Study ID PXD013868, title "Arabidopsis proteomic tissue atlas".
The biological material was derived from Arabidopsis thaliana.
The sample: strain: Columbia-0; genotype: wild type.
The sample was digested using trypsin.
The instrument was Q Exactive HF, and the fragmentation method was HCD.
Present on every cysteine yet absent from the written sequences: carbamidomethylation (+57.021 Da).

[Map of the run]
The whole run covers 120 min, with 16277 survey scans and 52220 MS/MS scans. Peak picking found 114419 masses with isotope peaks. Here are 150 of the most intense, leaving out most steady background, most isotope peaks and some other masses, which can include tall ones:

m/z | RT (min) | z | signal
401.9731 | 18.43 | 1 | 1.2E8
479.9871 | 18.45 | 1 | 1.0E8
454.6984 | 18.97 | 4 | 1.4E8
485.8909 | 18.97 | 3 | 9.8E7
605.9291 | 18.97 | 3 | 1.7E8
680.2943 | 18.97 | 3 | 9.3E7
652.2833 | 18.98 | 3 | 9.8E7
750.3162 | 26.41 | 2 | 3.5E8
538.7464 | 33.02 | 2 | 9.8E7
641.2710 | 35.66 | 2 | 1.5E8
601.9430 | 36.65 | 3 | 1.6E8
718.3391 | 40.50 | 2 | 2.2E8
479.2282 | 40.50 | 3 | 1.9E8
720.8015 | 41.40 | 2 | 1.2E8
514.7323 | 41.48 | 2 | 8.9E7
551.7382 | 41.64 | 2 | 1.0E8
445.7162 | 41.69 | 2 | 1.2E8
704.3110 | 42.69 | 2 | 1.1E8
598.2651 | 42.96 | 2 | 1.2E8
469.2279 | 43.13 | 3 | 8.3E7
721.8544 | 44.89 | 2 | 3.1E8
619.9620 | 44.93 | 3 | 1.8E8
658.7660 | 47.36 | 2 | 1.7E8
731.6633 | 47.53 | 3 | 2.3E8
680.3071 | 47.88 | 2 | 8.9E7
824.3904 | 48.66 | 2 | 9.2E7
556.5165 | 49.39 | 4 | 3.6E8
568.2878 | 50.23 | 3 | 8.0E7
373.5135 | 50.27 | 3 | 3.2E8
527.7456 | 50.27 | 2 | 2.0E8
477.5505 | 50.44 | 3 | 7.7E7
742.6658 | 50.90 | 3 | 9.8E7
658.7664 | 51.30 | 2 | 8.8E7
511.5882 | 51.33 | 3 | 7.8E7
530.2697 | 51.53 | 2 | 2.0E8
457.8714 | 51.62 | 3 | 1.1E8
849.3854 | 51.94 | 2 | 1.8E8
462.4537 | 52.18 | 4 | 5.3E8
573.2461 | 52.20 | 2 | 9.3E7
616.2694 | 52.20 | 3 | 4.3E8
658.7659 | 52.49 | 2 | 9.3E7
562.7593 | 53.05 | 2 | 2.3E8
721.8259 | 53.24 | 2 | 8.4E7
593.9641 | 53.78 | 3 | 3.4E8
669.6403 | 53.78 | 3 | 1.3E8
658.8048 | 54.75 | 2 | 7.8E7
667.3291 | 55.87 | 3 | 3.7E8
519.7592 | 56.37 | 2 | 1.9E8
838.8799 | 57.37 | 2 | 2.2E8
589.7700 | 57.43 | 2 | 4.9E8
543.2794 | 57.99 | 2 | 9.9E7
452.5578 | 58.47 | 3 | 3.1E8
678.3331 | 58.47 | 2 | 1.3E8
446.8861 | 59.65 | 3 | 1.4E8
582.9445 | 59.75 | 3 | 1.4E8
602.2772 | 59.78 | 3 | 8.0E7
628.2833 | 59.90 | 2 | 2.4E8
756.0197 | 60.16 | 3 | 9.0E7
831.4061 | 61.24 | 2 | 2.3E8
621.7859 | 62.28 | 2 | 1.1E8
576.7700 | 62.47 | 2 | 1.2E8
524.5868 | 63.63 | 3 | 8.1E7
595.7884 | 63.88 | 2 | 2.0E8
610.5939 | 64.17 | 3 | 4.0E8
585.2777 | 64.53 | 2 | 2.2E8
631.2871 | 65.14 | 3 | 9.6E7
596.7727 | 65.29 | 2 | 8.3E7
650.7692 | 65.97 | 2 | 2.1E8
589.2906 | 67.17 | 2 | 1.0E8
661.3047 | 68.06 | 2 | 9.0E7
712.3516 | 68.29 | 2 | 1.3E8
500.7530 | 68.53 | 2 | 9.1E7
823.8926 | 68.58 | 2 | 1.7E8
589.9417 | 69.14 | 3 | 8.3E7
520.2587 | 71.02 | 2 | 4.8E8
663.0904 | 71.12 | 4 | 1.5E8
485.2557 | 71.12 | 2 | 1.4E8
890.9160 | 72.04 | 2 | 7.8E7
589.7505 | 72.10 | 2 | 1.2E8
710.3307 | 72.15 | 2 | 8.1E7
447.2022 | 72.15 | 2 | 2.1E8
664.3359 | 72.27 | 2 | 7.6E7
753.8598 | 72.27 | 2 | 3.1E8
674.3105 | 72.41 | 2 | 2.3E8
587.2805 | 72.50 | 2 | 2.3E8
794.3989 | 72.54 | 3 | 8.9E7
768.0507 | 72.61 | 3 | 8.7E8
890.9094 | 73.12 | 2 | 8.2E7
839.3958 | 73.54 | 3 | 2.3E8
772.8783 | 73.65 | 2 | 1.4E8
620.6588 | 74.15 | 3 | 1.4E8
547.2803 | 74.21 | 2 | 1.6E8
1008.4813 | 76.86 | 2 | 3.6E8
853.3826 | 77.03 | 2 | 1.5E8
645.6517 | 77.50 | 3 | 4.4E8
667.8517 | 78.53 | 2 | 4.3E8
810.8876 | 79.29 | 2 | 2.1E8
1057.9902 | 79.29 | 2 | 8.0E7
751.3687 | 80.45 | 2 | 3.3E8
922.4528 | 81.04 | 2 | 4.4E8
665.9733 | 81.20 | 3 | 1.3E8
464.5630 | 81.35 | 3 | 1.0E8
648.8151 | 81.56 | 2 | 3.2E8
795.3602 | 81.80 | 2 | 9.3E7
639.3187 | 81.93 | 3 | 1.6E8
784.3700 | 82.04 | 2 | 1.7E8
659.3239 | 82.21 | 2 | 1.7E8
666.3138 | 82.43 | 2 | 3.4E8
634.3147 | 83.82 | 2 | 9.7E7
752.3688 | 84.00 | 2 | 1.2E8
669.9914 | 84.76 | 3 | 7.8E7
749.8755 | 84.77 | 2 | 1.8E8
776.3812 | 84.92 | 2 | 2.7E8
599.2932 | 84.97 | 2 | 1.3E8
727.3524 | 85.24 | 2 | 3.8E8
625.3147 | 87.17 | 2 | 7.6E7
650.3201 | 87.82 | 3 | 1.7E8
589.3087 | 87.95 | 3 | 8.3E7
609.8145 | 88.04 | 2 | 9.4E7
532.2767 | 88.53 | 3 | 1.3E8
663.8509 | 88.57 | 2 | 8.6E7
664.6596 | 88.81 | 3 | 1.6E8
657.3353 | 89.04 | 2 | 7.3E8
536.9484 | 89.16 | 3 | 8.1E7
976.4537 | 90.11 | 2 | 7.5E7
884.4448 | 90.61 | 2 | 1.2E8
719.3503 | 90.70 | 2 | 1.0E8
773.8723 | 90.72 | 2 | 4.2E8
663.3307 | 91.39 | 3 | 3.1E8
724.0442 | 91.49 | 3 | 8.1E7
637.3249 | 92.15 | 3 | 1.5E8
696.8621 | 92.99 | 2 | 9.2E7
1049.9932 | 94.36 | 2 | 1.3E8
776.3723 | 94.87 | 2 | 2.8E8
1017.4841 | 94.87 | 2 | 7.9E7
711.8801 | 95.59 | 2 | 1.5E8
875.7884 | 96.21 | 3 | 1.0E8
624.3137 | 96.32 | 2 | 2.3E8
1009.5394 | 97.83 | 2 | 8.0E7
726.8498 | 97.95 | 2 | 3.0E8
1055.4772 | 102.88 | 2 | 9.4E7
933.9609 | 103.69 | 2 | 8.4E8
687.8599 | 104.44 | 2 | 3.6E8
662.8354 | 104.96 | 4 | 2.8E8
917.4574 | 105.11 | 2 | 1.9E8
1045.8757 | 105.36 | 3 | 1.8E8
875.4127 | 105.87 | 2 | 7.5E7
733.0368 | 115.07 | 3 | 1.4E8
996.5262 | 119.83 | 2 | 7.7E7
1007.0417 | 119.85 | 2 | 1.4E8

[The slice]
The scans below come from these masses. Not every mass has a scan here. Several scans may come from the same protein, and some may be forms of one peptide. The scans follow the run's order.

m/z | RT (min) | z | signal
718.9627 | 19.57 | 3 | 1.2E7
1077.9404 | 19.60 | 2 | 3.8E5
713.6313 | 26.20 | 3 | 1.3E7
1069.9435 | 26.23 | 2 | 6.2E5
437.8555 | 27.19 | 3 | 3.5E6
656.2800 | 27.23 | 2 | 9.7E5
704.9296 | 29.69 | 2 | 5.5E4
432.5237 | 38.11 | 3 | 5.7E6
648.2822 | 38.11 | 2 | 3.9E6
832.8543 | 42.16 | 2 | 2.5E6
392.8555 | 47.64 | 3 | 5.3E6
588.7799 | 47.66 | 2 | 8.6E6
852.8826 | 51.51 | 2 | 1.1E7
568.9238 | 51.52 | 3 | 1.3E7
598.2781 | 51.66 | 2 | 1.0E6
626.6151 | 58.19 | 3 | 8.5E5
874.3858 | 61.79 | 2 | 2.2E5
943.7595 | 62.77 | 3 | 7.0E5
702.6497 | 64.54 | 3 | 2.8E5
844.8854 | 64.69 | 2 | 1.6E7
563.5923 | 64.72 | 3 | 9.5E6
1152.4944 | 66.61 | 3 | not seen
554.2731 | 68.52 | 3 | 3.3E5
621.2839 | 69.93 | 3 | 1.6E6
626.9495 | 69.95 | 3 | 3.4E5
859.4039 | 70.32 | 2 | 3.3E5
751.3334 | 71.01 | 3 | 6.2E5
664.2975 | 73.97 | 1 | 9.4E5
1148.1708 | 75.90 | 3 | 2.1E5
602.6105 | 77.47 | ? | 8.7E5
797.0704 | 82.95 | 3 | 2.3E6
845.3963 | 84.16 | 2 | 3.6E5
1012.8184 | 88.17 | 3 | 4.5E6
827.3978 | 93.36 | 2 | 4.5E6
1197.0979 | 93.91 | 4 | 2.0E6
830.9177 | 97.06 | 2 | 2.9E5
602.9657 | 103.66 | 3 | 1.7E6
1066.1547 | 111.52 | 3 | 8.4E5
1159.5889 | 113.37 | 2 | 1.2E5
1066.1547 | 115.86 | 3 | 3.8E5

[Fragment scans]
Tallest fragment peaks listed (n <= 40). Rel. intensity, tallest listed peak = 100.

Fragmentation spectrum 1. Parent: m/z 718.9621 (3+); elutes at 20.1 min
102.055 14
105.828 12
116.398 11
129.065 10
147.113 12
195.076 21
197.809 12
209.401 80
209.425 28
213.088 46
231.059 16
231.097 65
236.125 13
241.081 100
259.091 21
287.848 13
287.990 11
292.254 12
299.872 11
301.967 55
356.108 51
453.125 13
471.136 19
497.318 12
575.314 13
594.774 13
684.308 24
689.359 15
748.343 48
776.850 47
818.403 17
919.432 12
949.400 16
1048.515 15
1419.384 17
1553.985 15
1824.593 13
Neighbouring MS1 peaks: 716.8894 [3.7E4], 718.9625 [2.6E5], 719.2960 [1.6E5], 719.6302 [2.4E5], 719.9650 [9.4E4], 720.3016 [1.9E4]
Explained peaks: 241.081 b2-H2O, 231.097 a2, 356.108 b3-H2O, 748.343 y14++, 776.850 y15++, 684.308 y12++, 259.091 b2, 471.136 b4-H2O, 818.403 y7, 231.059 int(DD), 689.359 y6, 102.055 a1, 575.314 y5, 147.113 y1, 129.065 int(GA)
Proposed sequence: EEDDNGGAATM[Oxidation]ETENGDQKK (90%)
From: Spermidine synthase 1 (SPDSYN1, Q9ZUB3)

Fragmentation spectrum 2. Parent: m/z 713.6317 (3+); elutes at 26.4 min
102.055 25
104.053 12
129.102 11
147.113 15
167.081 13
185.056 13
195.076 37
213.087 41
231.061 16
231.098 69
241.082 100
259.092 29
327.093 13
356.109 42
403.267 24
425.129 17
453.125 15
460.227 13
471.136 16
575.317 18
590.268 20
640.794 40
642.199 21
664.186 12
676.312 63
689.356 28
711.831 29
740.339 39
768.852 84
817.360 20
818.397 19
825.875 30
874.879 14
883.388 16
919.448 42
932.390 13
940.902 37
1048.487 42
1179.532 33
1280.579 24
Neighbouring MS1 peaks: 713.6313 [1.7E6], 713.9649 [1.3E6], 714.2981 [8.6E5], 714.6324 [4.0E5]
Compared with scan 1, this peptide measures about 15.99 Da lighter. The peaks in common include scan 1's b2, y1, y5, y6 and y7. Shifted by that mass, divided by the ion's charge: scan 1's y12++ to 676.312, y14++ to 740.339, y15++ to 768.852.
Explained peaks: 241.082 b2-H2O, 768.852 y15++, 231.098 a2, 676.312 y12++, 919.448 y8, 356.109 b3-H2O, 1048.487 y9, 640.794 y11++, 740.339 y14++, 940.902 y18++, 1179.532 y10, 825.875 y16++, 259.092 b2, 711.831 y13++, 689.356 y6, 102.055 a1, 403.267 y3, 1280.579 y11, 642.199 b6-H2O, 817.360 y16-NH3++, 590.268 y10++, 818.397 y7, 575.317 y5, 883.388 y17++, 231.061 int(DD), 471.136 b4-H2O, 147.113 y1, 874.879 y17-NH3++, 932.390 y18-NH3++, 460.227 y8++, 104.053 immonium M, 129.102 y1-H2O
Proposed sequence: EEDDNGGAATMETENGDQKK (99%)
From: Spermidine synthase 1 (SPDSYN1, Q9ZUB3)

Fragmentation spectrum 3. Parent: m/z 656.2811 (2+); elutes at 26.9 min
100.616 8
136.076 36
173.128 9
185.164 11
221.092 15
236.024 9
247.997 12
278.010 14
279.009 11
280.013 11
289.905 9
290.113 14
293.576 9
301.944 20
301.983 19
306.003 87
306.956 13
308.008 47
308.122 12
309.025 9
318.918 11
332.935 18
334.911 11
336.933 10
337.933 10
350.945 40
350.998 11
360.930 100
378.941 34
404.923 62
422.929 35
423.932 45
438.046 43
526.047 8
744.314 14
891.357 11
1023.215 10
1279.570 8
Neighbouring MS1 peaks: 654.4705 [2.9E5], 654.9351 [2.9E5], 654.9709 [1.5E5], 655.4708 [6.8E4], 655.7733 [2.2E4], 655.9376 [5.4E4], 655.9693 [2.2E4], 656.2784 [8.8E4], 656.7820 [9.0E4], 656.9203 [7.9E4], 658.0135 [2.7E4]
Explained peaks: 136.076 immonium Y, 221.092 b2, 290.113 b3-H2O, 744.314 y6, 308.122 b3, 891.357 y7
Proposed sequence: YGSLM[Oxidation]TDDHEK (90%)
From: Cullin-associated NEDD8-dissociated protein 1 (CAND1, Q8L5Y6)

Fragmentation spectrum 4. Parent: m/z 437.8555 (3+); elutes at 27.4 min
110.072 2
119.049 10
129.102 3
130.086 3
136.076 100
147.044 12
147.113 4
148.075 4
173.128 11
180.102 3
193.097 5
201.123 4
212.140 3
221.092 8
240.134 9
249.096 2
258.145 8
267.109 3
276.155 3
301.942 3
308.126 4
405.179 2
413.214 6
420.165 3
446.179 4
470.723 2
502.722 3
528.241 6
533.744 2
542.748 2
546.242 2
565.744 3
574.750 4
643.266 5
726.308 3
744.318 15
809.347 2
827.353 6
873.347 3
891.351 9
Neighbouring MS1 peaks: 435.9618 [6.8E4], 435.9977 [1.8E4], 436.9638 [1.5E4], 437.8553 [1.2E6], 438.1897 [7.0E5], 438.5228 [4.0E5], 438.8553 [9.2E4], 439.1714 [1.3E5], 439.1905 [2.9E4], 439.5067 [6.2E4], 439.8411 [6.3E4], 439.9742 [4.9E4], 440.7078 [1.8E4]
The same neutral mass as scan 3, at another charge and at about the same time. The peaks in common include scan 3's b2, b3, y6 and y7.
Explained peaks: 136.076 immonium Y, 744.318 y6, 173.128 int(SL-CO), 891.351 y7, 221.092 b2, 258.145 y2-H2O, 528.241 y4, 413.214 y3, 827.353 y7-CH4SO, 643.266 y5, 193.097 a2, 446.179 y7++, 574.750 y10++, 308.126 b3, 147.113 y1, 201.123 int(SL), 267.109 int(HE), 726.308 y6-H2O, 502.722 y8++, 565.744 y10-H2O++, 873.347 y7-H2O, 129.102 y1-H2O, 276.155 y2, 130.086 y1-NH3, 249.096 int(HE-H2O), 542.748 y10-CH4SO++, 546.242 y9++, 470.723 y8-CH4SO++, 110.072 immonium H, 405.179 int(GSLM[Oxidation])
Proposed sequence: YGSLM[Oxidation]TDDHEK (99%)
From: Cullin-associated NEDD8-dissociated protein 1 (CAND1, Q8L5Y6)

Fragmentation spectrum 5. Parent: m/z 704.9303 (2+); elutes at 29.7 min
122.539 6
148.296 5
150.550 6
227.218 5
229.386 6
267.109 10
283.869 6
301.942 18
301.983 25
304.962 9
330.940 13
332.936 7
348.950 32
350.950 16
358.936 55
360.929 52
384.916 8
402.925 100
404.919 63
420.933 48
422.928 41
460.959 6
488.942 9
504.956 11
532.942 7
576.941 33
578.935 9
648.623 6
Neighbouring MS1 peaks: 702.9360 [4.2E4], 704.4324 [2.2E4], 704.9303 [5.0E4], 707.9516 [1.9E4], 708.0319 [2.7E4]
Explained peaks: none
Proposed sequence: no peptide assigned

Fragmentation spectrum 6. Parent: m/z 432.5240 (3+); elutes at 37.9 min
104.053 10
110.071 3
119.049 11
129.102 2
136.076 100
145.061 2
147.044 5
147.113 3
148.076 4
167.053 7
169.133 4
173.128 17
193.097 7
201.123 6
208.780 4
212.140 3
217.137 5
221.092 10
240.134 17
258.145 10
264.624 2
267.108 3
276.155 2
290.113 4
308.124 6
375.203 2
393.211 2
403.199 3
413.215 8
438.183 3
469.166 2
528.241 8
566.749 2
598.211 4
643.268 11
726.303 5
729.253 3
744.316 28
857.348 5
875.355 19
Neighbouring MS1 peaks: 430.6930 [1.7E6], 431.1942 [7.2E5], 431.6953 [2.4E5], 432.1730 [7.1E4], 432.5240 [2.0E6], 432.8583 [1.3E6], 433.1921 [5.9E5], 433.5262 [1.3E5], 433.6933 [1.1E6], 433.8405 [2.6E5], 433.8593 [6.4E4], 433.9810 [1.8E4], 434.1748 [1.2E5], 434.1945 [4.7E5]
Compared with scan 4, the neutral mass is about 15.99 Da lighter. Recurring here: scan 4's b2, b3, y1, y2, y3, y4, y5 and y6. Shifted by that mass, divided by the ion's charge: scan 4's y7 to 875.355, y7++ to 438.183, y10++ to 566.749.
Explained peaks: 136.076 immonium Y, 744.316 y6, 875.355 y7, 173.128 int(SL-CO), 643.268 y5, 104.053 immonium M, 221.092 b2, 258.145 y2-H2O, 413.215 y3, 528.241 y4, 193.097 a2, 308.124 b3, 201.123 int(SL), 726.303 y6-H2O, 857.348 y7-H2O, 290.113 b3-H2O, 438.183 y7++, 267.108 int(HE), 147.113 y1, 403.199 b4-H2O, 110.071 immonium H, 469.166 int(TDDH), 276.155 y2, 129.102 y1-H2O, 145.061 int(GS), 264.624 y4++, 566.749 y10++
Proposed sequence: YGSLMTDDHEK (99%)
From: Cullin-associated NEDD8-dissociated protein 1 (CAND1, Q8L5Y6)

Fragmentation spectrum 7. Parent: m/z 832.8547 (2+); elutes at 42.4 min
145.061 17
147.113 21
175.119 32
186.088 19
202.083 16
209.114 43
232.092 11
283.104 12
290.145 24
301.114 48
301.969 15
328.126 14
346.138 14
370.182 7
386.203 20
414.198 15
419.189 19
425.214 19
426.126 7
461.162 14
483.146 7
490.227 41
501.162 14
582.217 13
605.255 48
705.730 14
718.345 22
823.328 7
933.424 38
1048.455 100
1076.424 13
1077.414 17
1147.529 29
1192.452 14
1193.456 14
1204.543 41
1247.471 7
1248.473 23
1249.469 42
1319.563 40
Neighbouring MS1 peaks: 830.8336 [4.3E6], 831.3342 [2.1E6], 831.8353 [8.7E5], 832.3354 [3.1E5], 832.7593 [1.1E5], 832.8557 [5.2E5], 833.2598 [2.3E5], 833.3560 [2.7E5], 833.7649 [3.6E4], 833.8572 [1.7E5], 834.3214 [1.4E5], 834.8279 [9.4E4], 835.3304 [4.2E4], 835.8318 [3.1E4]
Explained peaks: 1048.455 y9, 605.255 y5, 1204.543 y11, 490.227 y4, 1319.563 y12, 933.424 y8, 175.119 y1, 1147.529 y10, 290.145 y2, 718.345 y6, 419.189 y3, 145.061 b2, 202.083 int(SN), 414.198 int(NLDA), 328.126 b4-H2O, 501.162 b6-NH3, 461.162 b5, 346.138 b4, 232.092 b3
Proposed sequence: SGSNN[Deamidated]GVDTNLDAEDR (99%)
From: Probable sucrose-phosphate synthase 2 (SPS2, Q9FY54)

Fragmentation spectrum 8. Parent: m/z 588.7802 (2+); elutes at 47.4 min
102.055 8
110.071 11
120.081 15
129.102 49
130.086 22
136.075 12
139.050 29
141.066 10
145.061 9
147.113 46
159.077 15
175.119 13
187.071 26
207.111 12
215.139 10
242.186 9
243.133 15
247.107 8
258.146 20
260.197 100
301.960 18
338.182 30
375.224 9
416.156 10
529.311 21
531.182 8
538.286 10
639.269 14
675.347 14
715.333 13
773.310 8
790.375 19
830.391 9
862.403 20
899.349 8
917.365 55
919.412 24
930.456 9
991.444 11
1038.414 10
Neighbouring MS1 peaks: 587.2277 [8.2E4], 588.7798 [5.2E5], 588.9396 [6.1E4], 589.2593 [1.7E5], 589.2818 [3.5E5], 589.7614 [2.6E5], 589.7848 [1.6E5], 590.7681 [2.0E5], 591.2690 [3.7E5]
Explained peaks: 260.197 y2, 917.365 b8, 129.102 y1-H2O, 147.113 y1, 338.182 y5++, 919.412 y7, 130.086 y1-NH3, 258.146 b3, 790.375 y6, 243.133 int(LE), 675.347 y5, 639.269 b6, 136.075 immonium Y, 110.071 immonium H, 416.156 int(DHY), 538.286 y4, 215.139 int(LE-CO), 242.186 y2-H2O, 145.061 b2, 375.224 y3, 102.055 immonium E, 531.182 int(DHYD), 899.349 b8-H2O
Proposed sequence: SGLEDHYDLK (99%)
From: Cullin-associated NEDD8-dissociated protein 1 (CAND1, Q8L5Y6)

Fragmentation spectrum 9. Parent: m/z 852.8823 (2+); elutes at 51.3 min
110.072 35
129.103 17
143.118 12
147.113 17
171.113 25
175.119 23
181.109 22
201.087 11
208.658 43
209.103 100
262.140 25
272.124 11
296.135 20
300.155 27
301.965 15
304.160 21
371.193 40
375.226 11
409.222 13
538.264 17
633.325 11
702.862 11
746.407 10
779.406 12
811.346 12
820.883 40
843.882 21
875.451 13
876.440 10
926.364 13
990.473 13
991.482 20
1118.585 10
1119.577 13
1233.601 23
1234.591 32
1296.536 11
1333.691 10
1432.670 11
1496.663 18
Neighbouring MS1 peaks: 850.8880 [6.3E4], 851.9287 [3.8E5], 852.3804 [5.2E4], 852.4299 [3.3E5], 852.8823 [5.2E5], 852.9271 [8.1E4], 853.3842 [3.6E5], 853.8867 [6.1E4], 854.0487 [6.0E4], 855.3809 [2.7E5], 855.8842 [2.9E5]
Explained peaks: 209.103 b2, 820.883 precursor-CH4SO++, 110.072 immonium H, 262.140 y2, 181.109 a2, 843.882 precursor-H2O++, 296.135 b3, 1496.663 y12, 538.264 b5, 147.113 y1, 129.103 y1-H2O, 926.364 y7, 409.222 b4, 811.346 y6, 779.406 b7, 375.226 y3, 1432.670 y12-CH4SO, 1296.536 y10
Proposed sequence: HASIEQIDM[Oxidation]CEIDK (99%)
From: Spermidine synthase 1 (SPDSYN1, Q9ZUB3)
Further peaks fit a co-eluting peptide: VAEAVDKDELTVEER, 2+, precursor 851.93. Ions: 171.113 b2, 175.119 y1, 300.155 b3, 304.160 y2, 371.193 b4, 633.325 y5, 746.407 y6, 875.451 y7, 990.473 y8, 1233.601 y10

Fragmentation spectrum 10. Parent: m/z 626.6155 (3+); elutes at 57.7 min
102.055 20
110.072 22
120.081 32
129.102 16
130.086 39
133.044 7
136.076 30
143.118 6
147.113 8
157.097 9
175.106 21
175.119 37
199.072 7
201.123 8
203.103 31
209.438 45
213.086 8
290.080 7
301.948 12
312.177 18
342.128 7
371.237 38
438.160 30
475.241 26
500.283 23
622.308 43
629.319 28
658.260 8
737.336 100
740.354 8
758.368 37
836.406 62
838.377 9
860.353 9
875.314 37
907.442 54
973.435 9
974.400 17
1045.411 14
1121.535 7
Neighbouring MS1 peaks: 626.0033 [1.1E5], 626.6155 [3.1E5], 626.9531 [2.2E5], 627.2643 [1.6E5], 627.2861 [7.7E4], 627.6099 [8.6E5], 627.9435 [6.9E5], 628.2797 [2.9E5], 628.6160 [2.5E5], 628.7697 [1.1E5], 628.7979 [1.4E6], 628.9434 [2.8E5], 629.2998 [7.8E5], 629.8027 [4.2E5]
Explained peaks: 371.237 y3, 175.119 y1, 758.368 y6, 120.081 immonium F, 203.103 b2, 629.319 y5, 500.283 y4, 110.072 immonium H, 175.106 a2, 102.055 immonium E, 973.435 b10, 860.353 b9, 838.377 y15++, 740.354 y6-H2O
Proposed sequence: TTGGSHGFDLM[Oxidation]EEEPVR (99%)
From: AT hook motif-containing protein (C24_LOCUS18799, A0A5S9XUK9)
Further peaks fit a co-eluting peptide: CNYHNADVAVDFYHR, 3+, precursor 627.61. Ions: 312.177 y2, 475.241 y3, 622.308 y4, 737.336 y5, 836.406 y6, 875.314 b7, 907.442 y7, 1045.411 b9, 1121.535 y9

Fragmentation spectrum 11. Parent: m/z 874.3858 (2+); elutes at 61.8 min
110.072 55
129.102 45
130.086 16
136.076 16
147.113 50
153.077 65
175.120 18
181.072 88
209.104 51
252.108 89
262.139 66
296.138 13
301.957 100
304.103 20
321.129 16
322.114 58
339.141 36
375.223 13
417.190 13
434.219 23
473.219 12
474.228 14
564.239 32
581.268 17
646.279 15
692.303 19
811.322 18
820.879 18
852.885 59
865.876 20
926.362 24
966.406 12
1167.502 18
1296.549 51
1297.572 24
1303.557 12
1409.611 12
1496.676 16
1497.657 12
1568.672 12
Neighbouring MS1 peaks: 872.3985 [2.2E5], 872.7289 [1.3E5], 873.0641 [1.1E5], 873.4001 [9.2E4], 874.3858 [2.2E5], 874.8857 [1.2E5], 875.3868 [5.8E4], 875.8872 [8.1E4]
Against scan 9, this peptide measures about 43.01 Da heavier. The peaks in common include scan 9's y1, y2, y3, y7, y10 and y12. Moved by the same mass: that scan's b2 to 252.108, b3 to 339.141, b5 to 581.268.
Explained peaks: 252.108 b2, 181.072 b1, 262.139 y2, 153.077 a1, 110.072 immonium H, 1296.549 y10, 147.113 y1, 129.102 y1-H2O, 339.141 b3, 926.362 y7, 434.219 b4-H2O, 865.876 precursor-NH3++, 692.303 b6-NH3, 811.322 y6, 1167.502 y9, 581.268 b5, 130.086 y1-NH3, 321.129 b3-H2O, 1496.676 y12, 646.279 y5-H2O, 375.223 y3, 1409.611 y11
Proposed sequence: [Carbamyl]-HASIEQIDM[Oxidation]CEIDK (90%)
From: Spermidine synthase 1 (SPDSYN1, Q9ZUB3)

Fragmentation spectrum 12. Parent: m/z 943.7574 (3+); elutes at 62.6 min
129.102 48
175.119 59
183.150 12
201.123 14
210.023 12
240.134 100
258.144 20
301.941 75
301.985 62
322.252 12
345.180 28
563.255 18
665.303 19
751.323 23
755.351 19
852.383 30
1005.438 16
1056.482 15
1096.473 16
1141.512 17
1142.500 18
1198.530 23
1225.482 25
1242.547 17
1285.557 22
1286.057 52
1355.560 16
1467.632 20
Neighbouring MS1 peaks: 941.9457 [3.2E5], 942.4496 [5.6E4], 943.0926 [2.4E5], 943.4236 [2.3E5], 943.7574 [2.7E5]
Explained peaks: 240.134 b3-H2O, 175.119 y1, 1286.057 y23++ iso1, 852.383 y7, 345.180 b4, 1225.482 y10, 1198.530 y21++, 1285.557 y23++, 1467.632 y12, 258.144 b3, 563.255 y4, 1141.512 y20++, 1096.473 y9, 1005.438 y17++, 201.123 int(SI)
Proposed sequence: GSISSNGNTGEEVKLEEEDTSTLCDR isolated at M+2 (75%) or GSISSN[Deamidated]GNTGEEVKLEEEDTSTLCDR isolated at M+1 (15%)
From: Vacuolar protein sorting-associated protein 54, chloroplastic (VPS54, F4JT76)

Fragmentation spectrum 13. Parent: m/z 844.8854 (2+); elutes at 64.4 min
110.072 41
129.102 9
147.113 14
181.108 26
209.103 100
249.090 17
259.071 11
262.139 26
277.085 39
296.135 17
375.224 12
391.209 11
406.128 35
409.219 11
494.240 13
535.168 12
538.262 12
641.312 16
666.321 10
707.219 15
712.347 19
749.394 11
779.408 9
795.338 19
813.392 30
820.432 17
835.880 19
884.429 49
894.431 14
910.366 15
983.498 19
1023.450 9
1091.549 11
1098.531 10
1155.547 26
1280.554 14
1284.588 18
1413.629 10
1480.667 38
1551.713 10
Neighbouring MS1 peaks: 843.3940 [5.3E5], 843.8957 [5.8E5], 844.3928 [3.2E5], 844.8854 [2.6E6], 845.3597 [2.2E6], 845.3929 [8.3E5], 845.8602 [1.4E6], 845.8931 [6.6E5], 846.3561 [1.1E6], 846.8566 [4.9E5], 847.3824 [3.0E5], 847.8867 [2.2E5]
Against scan 9, the neutral mass is about 15.99 Da lighter. The peaks in common include scan 9's b2, b3, b4, b5, b7, y1, y2 and y3. Shifted by that mass: scan 9's y6 to 795.338, y7 to 910.366, y10 to 1280.554, y12 to 1480.667.
Explained peaks: 209.103 b2, 110.072 immonium H, 1480.667 y12, 262.139 y2, 181.108 a2, 835.880 precursor-H2O++, 795.338 y6, 296.135 b3, 910.366 y7, 147.113 y1, 894.431 b8, 1280.554 y10, 375.224 y3, 538.262 b5, 409.219 b4, 391.209 b4-H2O, 1551.713 y13, 666.321 b6, 1023.450 y8, 779.408 b7, 129.102 y1-H2O
Proposed sequence: HASIEQIDMCEIDK (99%)
From: Spermidine synthase 1 (SPDSYN1, Q9ZUB3)

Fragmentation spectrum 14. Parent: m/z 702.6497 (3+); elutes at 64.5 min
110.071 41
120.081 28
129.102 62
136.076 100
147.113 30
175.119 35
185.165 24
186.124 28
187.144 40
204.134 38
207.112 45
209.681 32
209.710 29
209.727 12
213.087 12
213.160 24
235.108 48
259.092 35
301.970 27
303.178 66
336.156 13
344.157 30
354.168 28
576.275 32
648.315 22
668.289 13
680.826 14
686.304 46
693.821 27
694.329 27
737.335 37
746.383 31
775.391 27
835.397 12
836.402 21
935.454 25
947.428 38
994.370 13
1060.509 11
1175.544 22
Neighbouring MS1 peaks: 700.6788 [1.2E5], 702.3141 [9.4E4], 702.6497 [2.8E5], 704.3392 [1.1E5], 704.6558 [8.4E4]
Explained peaks: 303.178 y2, 110.071 immonium H, 737.335 y14++, 259.092 b2, 175.119 y1, 576.275 y5, 746.383 y7, 354.168 b3-H2O, 694.329 y13++ iso1, 693.821 y13++, 994.370 b9
Proposed sequence: EELMESGM[Oxidation]ADLHAVSADQR isolated at M+1 (85%)
From: Vesicle transport v-SNARE 12 (VTI12, Q9SEL5)

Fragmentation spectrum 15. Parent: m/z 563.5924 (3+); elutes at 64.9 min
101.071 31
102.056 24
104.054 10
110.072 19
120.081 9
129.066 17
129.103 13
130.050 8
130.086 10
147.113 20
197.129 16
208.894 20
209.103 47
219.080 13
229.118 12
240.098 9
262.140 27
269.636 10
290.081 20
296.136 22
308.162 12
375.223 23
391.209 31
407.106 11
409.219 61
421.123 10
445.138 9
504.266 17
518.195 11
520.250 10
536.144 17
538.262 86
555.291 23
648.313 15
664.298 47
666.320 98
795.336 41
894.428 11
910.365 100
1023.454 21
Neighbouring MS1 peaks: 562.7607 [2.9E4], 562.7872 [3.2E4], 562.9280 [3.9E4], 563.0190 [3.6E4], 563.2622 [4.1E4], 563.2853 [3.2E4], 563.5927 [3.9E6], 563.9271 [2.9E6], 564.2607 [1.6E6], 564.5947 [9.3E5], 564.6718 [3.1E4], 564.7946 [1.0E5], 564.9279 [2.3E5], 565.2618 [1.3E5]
The same neutral mass as scan 13, in a different charge state and at about the same time. Recurring here: scan 13's b6, b8, y1, y2, y3, y6, y7 and y8.
Explained peaks: 910.365 y7, 666.320 b6, 538.262 b5, 409.219 b4, 664.298 y5, 209.103 b2, 795.336 y6, 101.071 immonium Q, 391.209 b4-H2O, 262.140 y2, 102.056 immonium E, 375.223 y3, 296.136 b3, 1023.454 y8, 147.113 y1, 290.081 int(CE), 110.072 immonium H, 536.144 int(DMCE), 504.266 y4, 648.313 b6-H2O, 129.103 y1-H2O, 229.118 int(ID), 518.195 int(CEID), 894.428 b8, 407.106 int(DMC), 130.086 y1-NH3, 104.054 immonium M, 421.123 int(MCE), 269.636 b5++, 520.250 b5-H2O
Proposed sequence: HASIEQIDMCEIDK (99%)
From: Spermidine synthase 1 (SPDSYN1, Q9ZUB3)

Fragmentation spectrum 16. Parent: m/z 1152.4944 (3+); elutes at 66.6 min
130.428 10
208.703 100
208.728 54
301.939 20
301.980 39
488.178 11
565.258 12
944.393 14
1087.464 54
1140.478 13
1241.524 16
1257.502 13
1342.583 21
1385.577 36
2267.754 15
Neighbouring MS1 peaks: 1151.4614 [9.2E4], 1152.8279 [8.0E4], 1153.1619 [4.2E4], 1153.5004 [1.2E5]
Explained peaks: 1385.577 b12, 1342.583 y12, 1241.524 y11, 944.393 b8, 1140.478 y10, 1257.502 b11, 565.258 y5, 488.178 int(DQPM[Oxidation])
Proposed sequence: NNQTDHSFPTDQPM[Oxidation]QDAAVTTTDMDISESSR (60%)
From: AT hook motif-containing protein (C24_LOCUS18799, A0A5S9XUK9), if the peptide is right

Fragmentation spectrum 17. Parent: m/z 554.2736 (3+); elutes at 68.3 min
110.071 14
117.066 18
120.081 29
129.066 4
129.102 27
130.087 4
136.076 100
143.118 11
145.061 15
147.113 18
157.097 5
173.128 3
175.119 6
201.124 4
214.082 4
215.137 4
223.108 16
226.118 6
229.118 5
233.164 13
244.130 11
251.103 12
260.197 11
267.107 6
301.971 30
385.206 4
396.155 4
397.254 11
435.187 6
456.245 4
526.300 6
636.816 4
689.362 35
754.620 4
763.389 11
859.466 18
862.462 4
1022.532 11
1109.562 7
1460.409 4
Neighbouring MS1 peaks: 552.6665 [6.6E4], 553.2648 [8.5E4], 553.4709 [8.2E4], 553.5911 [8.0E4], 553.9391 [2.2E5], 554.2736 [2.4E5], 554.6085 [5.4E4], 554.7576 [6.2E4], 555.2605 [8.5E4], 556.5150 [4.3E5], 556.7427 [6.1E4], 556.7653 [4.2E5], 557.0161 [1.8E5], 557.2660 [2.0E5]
Explained peaks: 136.076 immonium Y, 689.362 y5, 129.102 y1-H2O, 147.113 y1, 859.466 y7, 117.066 a2, 223.108 int(YS-CO), 145.061 b2, 110.071 immonium H, 251.103 int(YS), 397.254 y3, 1022.532 y8, 260.197 y2, 244.130 int(SGV), 1109.562 y9, 526.300 y4, 267.107 int(EH), 226.118 int(SGV-H2O), 157.097 int(GV), 636.816 y10++, 214.082 b3-H2O, 130.087 y1-NH3
Proposed sequence: GSSGVYSYGIYEHLK isolated at M+1 (99%)
From: rhamnogalacturonan endolyase (C24_LOCUS990, A0A5S9TIS2)

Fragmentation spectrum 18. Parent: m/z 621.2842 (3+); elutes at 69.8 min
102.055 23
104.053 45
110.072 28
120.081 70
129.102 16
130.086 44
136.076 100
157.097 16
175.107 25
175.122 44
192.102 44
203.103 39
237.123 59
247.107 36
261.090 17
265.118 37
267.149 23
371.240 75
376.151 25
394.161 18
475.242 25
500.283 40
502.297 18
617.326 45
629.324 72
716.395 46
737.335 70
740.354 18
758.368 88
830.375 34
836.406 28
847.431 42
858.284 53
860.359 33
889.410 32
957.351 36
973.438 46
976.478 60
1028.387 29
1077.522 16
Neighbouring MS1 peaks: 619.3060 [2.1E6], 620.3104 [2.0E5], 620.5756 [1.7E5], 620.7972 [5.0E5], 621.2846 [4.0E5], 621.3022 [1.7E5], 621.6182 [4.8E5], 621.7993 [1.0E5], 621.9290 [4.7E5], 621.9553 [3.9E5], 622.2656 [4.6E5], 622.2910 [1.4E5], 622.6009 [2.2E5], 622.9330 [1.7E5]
Compared with scan 10, this peptide measures about 15.99 Da lighter. Recurring here: that scan's b2, b9, b10, y1, y3, y4, y5 and y6. Moved by the same mass, divided by the ion's charge: scan 10's y15++ to 830.375.
Explained peaks: 758.368 y6, 371.240 y3, 629.324 y5, 120.081 immonium F, 973.438 b10, 104.053 immonium M, 175.122 y1, 500.283 y4, 203.103 b2, 830.375 y15++, 860.359 b9, 889.410 y7, 110.072 immonium H, 175.107 a2, 102.055 immonium E, 740.354 y6-H2O, 261.090 int(ME)
Proposed sequence: TTGGSHGFDLMEEEPVR (99%)
From: AT hook motif-containing protein (C24_LOCUS18799, A0A5S9XUK9)
Further peaks fit a co-eluting peptide: YTEMVDDVIR, 2+, precursor 620.80. Ions: 265.118 b2, 394.161 b3, 502.297 y4, 617.326 y5, 716.395 y6, 847.431 y7, 976.478 y8, 1077.522 y9

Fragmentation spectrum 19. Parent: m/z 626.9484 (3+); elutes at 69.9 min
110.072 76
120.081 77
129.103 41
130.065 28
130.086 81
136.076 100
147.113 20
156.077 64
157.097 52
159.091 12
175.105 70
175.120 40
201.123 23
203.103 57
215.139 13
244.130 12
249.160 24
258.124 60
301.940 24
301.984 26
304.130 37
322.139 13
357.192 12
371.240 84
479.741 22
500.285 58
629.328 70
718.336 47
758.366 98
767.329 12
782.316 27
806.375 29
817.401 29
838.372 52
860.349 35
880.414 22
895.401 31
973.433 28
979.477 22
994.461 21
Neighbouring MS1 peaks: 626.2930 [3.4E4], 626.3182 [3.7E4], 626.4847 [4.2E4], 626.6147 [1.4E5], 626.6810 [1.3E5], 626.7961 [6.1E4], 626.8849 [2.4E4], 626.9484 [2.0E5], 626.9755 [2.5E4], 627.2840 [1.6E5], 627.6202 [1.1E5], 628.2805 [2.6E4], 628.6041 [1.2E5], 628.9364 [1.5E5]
Explained peaks: 758.366 y6, 371.240 y3, 120.081 immonium F, 110.072 immonium H, 629.328 y5, 175.105 a2, 500.285 y4, 203.103 b2, 838.372 y15++, 175.120 y1, 860.349 b9, 806.375 y15-CH4SO++, 973.433 b10
Proposed sequence: TTGGSHGFDLM[Oxidation]EEEPVR isolated at M+1 (99%)
From: AT hook motif-containing protein (C24_LOCUS18799, A0A5S9XUK9)

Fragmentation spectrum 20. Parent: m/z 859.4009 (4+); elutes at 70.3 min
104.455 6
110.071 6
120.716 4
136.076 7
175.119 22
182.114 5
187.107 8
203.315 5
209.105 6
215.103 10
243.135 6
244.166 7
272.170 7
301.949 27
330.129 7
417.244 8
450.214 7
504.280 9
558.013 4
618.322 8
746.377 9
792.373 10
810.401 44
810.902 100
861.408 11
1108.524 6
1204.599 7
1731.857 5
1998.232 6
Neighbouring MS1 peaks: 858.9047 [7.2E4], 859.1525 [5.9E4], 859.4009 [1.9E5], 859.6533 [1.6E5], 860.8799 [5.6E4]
Explained peaks: 175.119 y1, 861.408 y7, 215.103 b2, 746.377 y6, 504.280 y4, 618.322 y5, 417.244 y3, 187.107 a2, 330.129 b3, 136.076 immonium Y, 110.071 immonium H
Proposed sequence: VDDADLNSYHSNRLPLN[Deamidated]GSLTSGSGDQNSELR isolated at M+2 (60%) or VDDADLN[Deamidated]SYHSNRLPLNGSLTSGSGDQNSELR isolated at M+2 (10%) or VDDADLNSYHSN[Deamidated]RLPLNGSLTSGSGDQNSELR isolated at M+2 (10%)
From: Vacuolar protein sorting-associated protein 54, chloroplastic (VPS54, F4JT76)

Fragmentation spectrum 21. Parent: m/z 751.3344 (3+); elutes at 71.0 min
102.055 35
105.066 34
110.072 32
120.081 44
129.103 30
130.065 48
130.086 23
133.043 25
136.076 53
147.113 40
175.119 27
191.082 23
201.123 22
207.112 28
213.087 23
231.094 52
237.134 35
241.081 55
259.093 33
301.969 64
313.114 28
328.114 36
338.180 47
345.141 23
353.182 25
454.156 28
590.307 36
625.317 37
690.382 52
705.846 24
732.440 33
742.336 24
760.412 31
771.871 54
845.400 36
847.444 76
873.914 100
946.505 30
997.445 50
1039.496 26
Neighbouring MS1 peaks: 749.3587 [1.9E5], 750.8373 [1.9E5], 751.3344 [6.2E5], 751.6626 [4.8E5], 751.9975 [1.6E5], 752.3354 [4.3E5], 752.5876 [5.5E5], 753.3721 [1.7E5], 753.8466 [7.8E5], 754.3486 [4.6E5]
Explained peaks: 873.914 y16++, 847.444 y8, 241.081 b2-H2O, 771.871 y14++, 231.094 a2, 997.445 y18++, 120.081 immonium F, 590.307 y5, 328.114 b3-H2O, 845.400 y15++, 237.134 int(HV), 102.055 a1, 259.093 b2, 110.072 immonium H, 760.412 y7, 946.505 y9, 175.119 y1, 133.043 immonium C(cam), 705.846 y13-NH3++, 345.141 int(QES)
Proposed sequence: EESCGFDQESHVSGLAACLR (90%)
From: Vacuolar protein sorting-associated protein 54, chloroplastic (VPS54, F4JT76)

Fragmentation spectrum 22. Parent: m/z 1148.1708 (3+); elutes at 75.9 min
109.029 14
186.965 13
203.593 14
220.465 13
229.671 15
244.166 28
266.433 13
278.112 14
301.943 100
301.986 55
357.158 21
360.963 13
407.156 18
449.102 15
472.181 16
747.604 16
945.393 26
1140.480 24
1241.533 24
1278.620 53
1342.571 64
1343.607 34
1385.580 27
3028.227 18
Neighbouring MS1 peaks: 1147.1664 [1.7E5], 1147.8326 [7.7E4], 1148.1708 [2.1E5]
Explained peaks: 1342.571 y12, 1385.580 b12, 1140.480 y10, 1241.533 y11, 357.158 b3
Proposed sequence: NNQTDHSFPTDQPMQDAAVTTTDMDISESSR isolated at M+3 (60%)
From: AT hook motif-containing protein (C24_LOCUS18799, A0A5S9XUK9), if the peptide is right

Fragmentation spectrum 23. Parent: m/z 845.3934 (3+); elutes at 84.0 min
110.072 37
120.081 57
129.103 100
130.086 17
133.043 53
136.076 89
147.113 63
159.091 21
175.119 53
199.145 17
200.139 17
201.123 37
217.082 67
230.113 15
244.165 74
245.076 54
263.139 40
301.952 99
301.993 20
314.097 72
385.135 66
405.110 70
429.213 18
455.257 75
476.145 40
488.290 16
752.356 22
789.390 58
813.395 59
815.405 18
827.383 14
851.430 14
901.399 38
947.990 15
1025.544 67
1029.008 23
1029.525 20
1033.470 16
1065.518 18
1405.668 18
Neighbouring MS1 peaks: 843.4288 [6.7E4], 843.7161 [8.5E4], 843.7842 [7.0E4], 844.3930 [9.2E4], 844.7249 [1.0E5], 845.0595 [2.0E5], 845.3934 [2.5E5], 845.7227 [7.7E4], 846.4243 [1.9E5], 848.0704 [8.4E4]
Explained peaks: 129.103 y1-H2O, 136.076 immonium Y, 455.257 y4, 244.165 y2, 405.110 b3, 1025.544 y9, 217.082 a2, 147.113 y1, 245.076 b2, 133.043 immonium C(cam), 476.145 b4, 110.072 immonium H, 201.123 int(SI), 1029.008 y17++, 815.405 y7, 130.086 y1-NH3
Proposed sequence: DECAYQEM[Oxidation]ITHLPLCSIPNPK isolated at M+2 (90%)
From: Spermidine synthase 1 (SPDSYN1, Q9ZUB3)

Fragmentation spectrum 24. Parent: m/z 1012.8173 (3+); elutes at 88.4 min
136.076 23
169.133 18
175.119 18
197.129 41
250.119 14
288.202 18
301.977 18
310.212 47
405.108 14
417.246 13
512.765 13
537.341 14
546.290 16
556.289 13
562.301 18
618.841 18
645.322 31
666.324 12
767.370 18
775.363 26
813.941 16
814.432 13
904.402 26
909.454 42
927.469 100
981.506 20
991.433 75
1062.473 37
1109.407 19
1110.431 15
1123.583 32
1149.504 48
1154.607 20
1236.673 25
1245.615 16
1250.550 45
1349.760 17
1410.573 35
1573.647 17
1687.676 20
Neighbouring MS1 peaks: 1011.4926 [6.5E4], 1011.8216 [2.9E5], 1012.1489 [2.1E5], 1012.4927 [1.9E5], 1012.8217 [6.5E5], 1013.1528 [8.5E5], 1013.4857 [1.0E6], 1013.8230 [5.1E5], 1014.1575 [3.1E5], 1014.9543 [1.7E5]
Explained peaks: 927.469 b9, 991.433 y8, 1149.504 y10, 310.212 int(PVL), 1250.550 y11, 909.454 b9-H2O, 197.129 int(VP), 1062.473 y9, 1410.573 y12, 1123.583 b11, 904.402 y7, 775.363 y6, 1236.673 b12, 136.076 immonium Y, 1687.676 y14, 175.119 y1, 169.133 int(VP-CO), 288.202 y2, 562.301 b11++, 618.841 b12++, 1573.647 y13, 1349.760 b13, 546.290 y4, 813.941 b15++, 537.341 int(PVLIN), 512.765 b10++, 556.289 b5, 417.246 y3
Proposed sequence: FGTHLGNTVPVLINYCTSASENDEELR (99%)
From: Cullin-associated NEDD8-dissociated protein 1 (CAND1, Q8L5Y6)

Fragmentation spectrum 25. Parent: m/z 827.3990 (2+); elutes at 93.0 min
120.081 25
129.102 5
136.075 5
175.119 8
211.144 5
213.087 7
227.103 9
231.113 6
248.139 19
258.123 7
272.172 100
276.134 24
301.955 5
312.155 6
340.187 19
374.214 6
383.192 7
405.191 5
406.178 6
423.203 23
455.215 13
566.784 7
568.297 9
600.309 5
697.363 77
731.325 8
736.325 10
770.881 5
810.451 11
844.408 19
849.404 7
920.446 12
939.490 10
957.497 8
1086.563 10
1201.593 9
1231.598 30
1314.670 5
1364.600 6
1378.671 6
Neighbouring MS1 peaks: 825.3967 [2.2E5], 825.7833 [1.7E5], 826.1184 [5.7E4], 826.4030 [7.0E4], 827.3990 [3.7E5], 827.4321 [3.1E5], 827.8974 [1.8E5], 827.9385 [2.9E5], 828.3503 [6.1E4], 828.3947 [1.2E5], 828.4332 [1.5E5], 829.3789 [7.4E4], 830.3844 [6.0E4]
Explained peaks: 272.172 y2, 1231.598 y11, 120.081 immonium F, 276.134 b2, 423.203 b3, 248.139 a2, 920.446 y8, 736.325 y6, 175.119 y1, 213.087 int(PD), 258.123 b2-H2O, 849.404 y7, 383.192 int(PDVA), 1378.671 y12, 312.155 int(PDV), 406.178 b3-NH3, 405.191 b3-H2O, 136.075 immonium Y
Proposed sequence: QFFPDVAIGYEDPR (99%)
From: Spermidine synthase 1 (SPDSYN1, Q9ZUB3)

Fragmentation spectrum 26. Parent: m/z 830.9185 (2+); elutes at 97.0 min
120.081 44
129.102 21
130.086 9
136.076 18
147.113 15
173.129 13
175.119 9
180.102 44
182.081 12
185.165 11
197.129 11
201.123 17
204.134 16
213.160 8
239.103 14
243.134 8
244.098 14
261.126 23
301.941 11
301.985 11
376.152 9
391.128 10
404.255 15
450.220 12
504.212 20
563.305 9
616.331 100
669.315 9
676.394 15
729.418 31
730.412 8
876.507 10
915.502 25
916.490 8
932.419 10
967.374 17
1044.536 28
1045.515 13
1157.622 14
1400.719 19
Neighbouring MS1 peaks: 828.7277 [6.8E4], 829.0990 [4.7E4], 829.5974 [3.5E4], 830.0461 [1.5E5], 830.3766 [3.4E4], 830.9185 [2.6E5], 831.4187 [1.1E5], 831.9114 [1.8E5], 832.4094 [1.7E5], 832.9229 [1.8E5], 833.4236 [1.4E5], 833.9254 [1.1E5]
Explained peaks: 616.331 y6, 729.418 y7, 1044.536 y9, 915.502 y8, 261.126 b2, 129.102 y1-H2O, 504.212 b4, 1400.719 y12, 201.123 int(SL), 204.134 y2, 147.113 y1, 404.255 y4, 1157.622 y10, 173.129 int(SL-CO), 1045.515 b8, 197.129 b2-CH4SO, 391.128 int(M[Oxidation]DQ), 932.419 b7, 130.086 y1-NH3, 376.152 b3, 243.134 int(LE)
Proposed sequence: LM[Oxidation]DQLEWLPDSLGK (99%)
From: Plant intracellular Ras-group-related LRR protein 5 (PIRL5, Q5G5E0)

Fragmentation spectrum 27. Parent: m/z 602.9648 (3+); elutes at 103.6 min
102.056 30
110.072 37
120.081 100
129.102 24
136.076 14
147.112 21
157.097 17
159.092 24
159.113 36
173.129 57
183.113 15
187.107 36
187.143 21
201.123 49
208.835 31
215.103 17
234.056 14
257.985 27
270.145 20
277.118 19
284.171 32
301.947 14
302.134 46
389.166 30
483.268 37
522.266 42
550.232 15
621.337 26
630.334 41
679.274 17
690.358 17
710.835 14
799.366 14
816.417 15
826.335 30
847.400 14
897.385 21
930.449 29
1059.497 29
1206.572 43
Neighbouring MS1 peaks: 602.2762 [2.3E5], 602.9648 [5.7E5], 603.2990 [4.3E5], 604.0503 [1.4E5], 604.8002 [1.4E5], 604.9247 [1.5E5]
Explained peaks: 120.081 immonium F, 173.129 a2, 201.123 b2, 302.134 int(SVD), 1206.572 y9, 630.334 y5, 110.072 immonium H, 483.268 y4, 187.107 int(SV), 159.113 int(SV-CO), 284.171 y2, 389.166 int(SSVD), 102.056 immonium E, 930.449 y7, 1059.497 y8, 129.102 y1-H2O, 159.092 immonium W, 147.112 y1, 270.145 b3-H2O, 277.118 int(FE), 215.103 int(VD), 816.417 y6, 183.113 b2-H2O, 710.835 y11++, 847.400 y14++
Proposed sequence: ISSVDVFENWFAQHK (99%)
From: Probable sucrose-phosphate synthase 2 (SPS2, Q9FY54)

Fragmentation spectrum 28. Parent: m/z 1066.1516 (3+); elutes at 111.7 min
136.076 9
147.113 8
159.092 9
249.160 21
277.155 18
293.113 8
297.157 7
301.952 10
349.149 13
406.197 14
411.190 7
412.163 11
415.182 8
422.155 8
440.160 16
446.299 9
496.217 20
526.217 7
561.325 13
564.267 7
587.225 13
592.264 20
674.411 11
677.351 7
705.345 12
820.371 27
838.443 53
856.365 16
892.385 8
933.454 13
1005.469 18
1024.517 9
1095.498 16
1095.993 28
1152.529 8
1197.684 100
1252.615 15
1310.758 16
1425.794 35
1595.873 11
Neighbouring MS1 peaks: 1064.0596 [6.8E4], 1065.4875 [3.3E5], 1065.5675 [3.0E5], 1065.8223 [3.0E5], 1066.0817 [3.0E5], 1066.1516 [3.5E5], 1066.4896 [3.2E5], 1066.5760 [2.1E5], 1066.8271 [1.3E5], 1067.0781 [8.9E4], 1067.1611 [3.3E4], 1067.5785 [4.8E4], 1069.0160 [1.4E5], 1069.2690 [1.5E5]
Explained peaks: 838.443 y8, 1095.993 y19++ iso1, 1005.469 b9, 1095.498 y19++, 440.160 b4-H2O, 1252.615 y11, 587.225 b5-H2O, 1024.517 y9, 159.092 immonium W, 892.385 b8, 415.182 int(PMW), 147.113 y1
Proposed sequence: EPACFSTVIPGWFSEM[Oxidation]SPMWPGEAHSLK isolated at M+2 (50%) or EPACFSTVIPGW[Oxidation]FSEMSPMWPGEAHSLK isolated at M+2 (10%)
From: Spermidine synthase 1 (SPDSYN1, Q9ZUB3), if the peptide is right

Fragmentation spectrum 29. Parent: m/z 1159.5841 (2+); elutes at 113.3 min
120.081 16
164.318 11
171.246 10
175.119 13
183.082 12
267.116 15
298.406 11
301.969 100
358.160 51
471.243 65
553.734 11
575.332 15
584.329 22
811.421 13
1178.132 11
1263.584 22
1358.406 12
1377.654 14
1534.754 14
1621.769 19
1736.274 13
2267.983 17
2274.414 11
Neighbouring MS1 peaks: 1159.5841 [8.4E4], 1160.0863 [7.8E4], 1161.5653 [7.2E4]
Explained peaks: 471.243 b4, 358.160 b3, 1263.584 y11, 584.329 b5, 1621.769 y15, 120.081 immonium F, 575.332 y5, 1534.754 y14, 175.119 y1
Proposed sequence: LDELLISSAICNGEDLGPFVR (90%)
From: Exocyst complex component SEC15B (SEC15B, F4JHH5)

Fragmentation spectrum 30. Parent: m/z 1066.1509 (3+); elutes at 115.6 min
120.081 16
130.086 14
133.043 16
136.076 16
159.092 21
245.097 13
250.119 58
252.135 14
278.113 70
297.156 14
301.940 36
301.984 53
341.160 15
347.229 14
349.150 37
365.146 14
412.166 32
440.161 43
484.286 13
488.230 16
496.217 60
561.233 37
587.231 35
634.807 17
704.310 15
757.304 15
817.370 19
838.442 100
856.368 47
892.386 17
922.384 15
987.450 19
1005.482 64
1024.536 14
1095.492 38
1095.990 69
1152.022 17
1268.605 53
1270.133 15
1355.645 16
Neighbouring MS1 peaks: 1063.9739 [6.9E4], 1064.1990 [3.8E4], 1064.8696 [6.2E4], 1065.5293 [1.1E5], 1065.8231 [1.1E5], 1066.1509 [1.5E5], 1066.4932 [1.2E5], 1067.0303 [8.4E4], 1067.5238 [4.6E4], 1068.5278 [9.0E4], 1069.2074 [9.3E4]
Explained peaks: 838.442 y8, 1095.990 y19++ iso1, 1005.482 b9, 1268.605 y11, 440.161 b4-H2O, 1095.492 y19++, 587.231 b5-H2O, 159.092 immonium W, 987.450 b9-H2O, 1152.022 y20++, 892.386 b8, 634.807 y11++, 488.230 int(PGWF), 133.043 immonium C(cam), 1355.645 y12, 120.081 immonium F, 341.160 int(PGW), 1024.536 y9, 347.229 y3, 130.086 y1-NH3, 245.097 int(PM[Oxidation]), 484.286 y4
Proposed sequence: EPACFSTVIPGWFSEMSPM[Oxidation]WPGEAHSLK isolated at M+2 (85%) or EPACFSTVIPGWFSEMSPMW[Oxidation]PGEAHSLK isolated at M+2 (5%)
From: Spermidine synthase 1 (SPDSYN1, Q9ZUB3)

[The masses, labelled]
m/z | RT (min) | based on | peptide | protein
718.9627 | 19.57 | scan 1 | EEDDNGGAATM[Oxidation]ETENGDQKK | SPDSYN1
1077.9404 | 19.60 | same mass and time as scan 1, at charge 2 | EEDDNGGAATM[Oxidation]ETENGDQKK | SPDSYN1
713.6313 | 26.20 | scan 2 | EEDDNGGAATMETENGDQKK | SPDSYN1
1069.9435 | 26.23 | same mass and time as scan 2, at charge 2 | EEDDNGGAATMETENGDQKK | SPDSYN1
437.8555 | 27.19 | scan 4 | YGSLM[Oxidation]TDDHEK | CAND1
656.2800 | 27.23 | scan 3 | YGSLM[Oxidation]TDDHEK | CAND1
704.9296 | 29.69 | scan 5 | unassigned | -
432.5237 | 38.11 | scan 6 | YGSLMTDDHEK | CAND1
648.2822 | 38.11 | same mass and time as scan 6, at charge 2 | YGSLMTDDHEK | CAND1
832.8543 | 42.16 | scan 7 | SGSNN[Deamidated]GVDTNLDAEDR | SPS2
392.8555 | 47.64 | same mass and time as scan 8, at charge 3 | SGLEDHYDLK | CAND1
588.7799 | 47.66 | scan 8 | SGLEDHYDLK | CAND1
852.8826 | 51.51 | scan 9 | HASIEQIDM[Oxidation]CEIDK | SPDSYN1
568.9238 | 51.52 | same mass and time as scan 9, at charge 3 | HASIEQIDM[Oxidation]CEIDK | SPDSYN1
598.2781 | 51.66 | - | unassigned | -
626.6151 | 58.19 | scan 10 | TTGGSHGFDLM[Oxidation]EEEPVR | AT hook motif-containing protein (A0A5S9XUK9)
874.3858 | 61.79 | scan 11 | [Carbamyl]-HASIEQIDM[Oxidation]CEIDK | SPDSYN1
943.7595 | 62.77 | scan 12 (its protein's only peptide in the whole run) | GSISSNGNTGEEVKLEEEDTSTLCDR isolated at M+2 (uncertain) | VPS54 (rests on one peptide)
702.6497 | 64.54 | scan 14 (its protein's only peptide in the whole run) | EELMESGM[Oxidation]ADLHAVSADQR isolated at M+1 | VTI12 (rests on one peptide)
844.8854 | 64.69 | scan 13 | HASIEQIDMCEIDK | SPDSYN1
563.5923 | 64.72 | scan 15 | HASIEQIDMCEIDK | SPDSYN1
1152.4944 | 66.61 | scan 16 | NNQTDHSFPTDQPM[Oxidation]QDAAVTTTDMDISESSR (uncertain) | AT hook motif-containing protein (A0A5S9XUK9), if the peptide is right
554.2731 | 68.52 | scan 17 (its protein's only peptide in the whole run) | GSSGVYSYGIYEHLK isolated at M+1 | rhamnogalacturonan endolyase (A0A5S9TIS2) (rests on one peptide)
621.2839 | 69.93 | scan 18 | TTGGSHGFDLMEEEPVR | AT hook motif-containing protein (A0A5S9XUK9)
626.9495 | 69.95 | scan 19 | TTGGSHGFDLM[Oxidation]EEEPVR isolated at M+1 | AT hook motif-containing protein (A0A5S9XUK9)
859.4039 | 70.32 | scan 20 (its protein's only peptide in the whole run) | VDDADLNSYHSNRLPLN[Deamidated]GSLTSGSGDQNSELR isolated at M+2 (uncertain) | VPS54 (rests on one peptide)
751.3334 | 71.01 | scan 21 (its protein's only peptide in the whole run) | EESCGFDQESHVSGLAACLR | VPS54 (rests on one peptide)
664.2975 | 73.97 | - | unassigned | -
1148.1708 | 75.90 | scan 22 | NNQTDHSFPTDQPMQDAAVTTTDMDISESSR isolated at M+3 (uncertain) | AT hook motif-containing protein (A0A5S9XUK9), if the peptide is right
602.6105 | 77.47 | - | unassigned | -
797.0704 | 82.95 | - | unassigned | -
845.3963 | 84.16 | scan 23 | DECAYQEM[Oxidation]ITHLPLCSIPNPK isolated at M+2 | SPDSYN1
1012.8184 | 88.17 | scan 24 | FGTHLGNTVPVLINYCTSASENDEELR | CAND1
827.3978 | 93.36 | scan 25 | QFFPDVAIGYEDPR | SPDSYN1
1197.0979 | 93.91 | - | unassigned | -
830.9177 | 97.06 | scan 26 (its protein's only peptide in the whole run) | LM[Oxidation]DQLEWLPDSLGK | PIRL5 (rests on one peptide)
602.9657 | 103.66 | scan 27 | ISSVDVFENWFAQHK | SPS2
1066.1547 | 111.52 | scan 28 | EPACFSTVIPGWFSEM[Oxidation]SPMWPGEAHSLK isolated at M+2 (only a guess) | SPDSYN1, if the peptide is right
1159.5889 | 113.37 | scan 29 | LDELLISSAICNGEDLGPFVR | SEC15B
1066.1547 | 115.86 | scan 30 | EPACFSTVIPGWFSEMSPM[Oxidation]WPGEAHSLK isolated at M+2 (site uncertain) | SPDSYN1

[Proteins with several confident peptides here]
- Scans 1, 2, 9, 11, 13, 15, 23, 25 and 30: 5 peptides of Spermidine synthase 1 (SPDSYN1, Q9ZUB3). These scans cover residues 16-63, 102-122, 141-154 and 162-175 of its 334 residues. Scan 28 may belong here too.
- Scans 3, 4, 6, 8 and 24: 3 peptides of Cullin-associated NEDD8-dissociated protein 1 (CAND1, Q8L5Y6). These scans cover residues 161-171, 246-272 and 1112-1121 of its 1219 residues.
- Scans 7 and 27: 2 peptides of Probable sucrose-phosphate synthase 2 (SPS2, Q9FY54). These scans cover residues 157-171 and 713-728 of its 1047 residues.
- Scans 12, 20 and 21: 3 peptides of Vacuolar protein sorting-associated protein 54, chloroplastic (VPS54, F4JT76). These scans cover residues 125-144, 355-380 and 683-714 of its 1034 residues.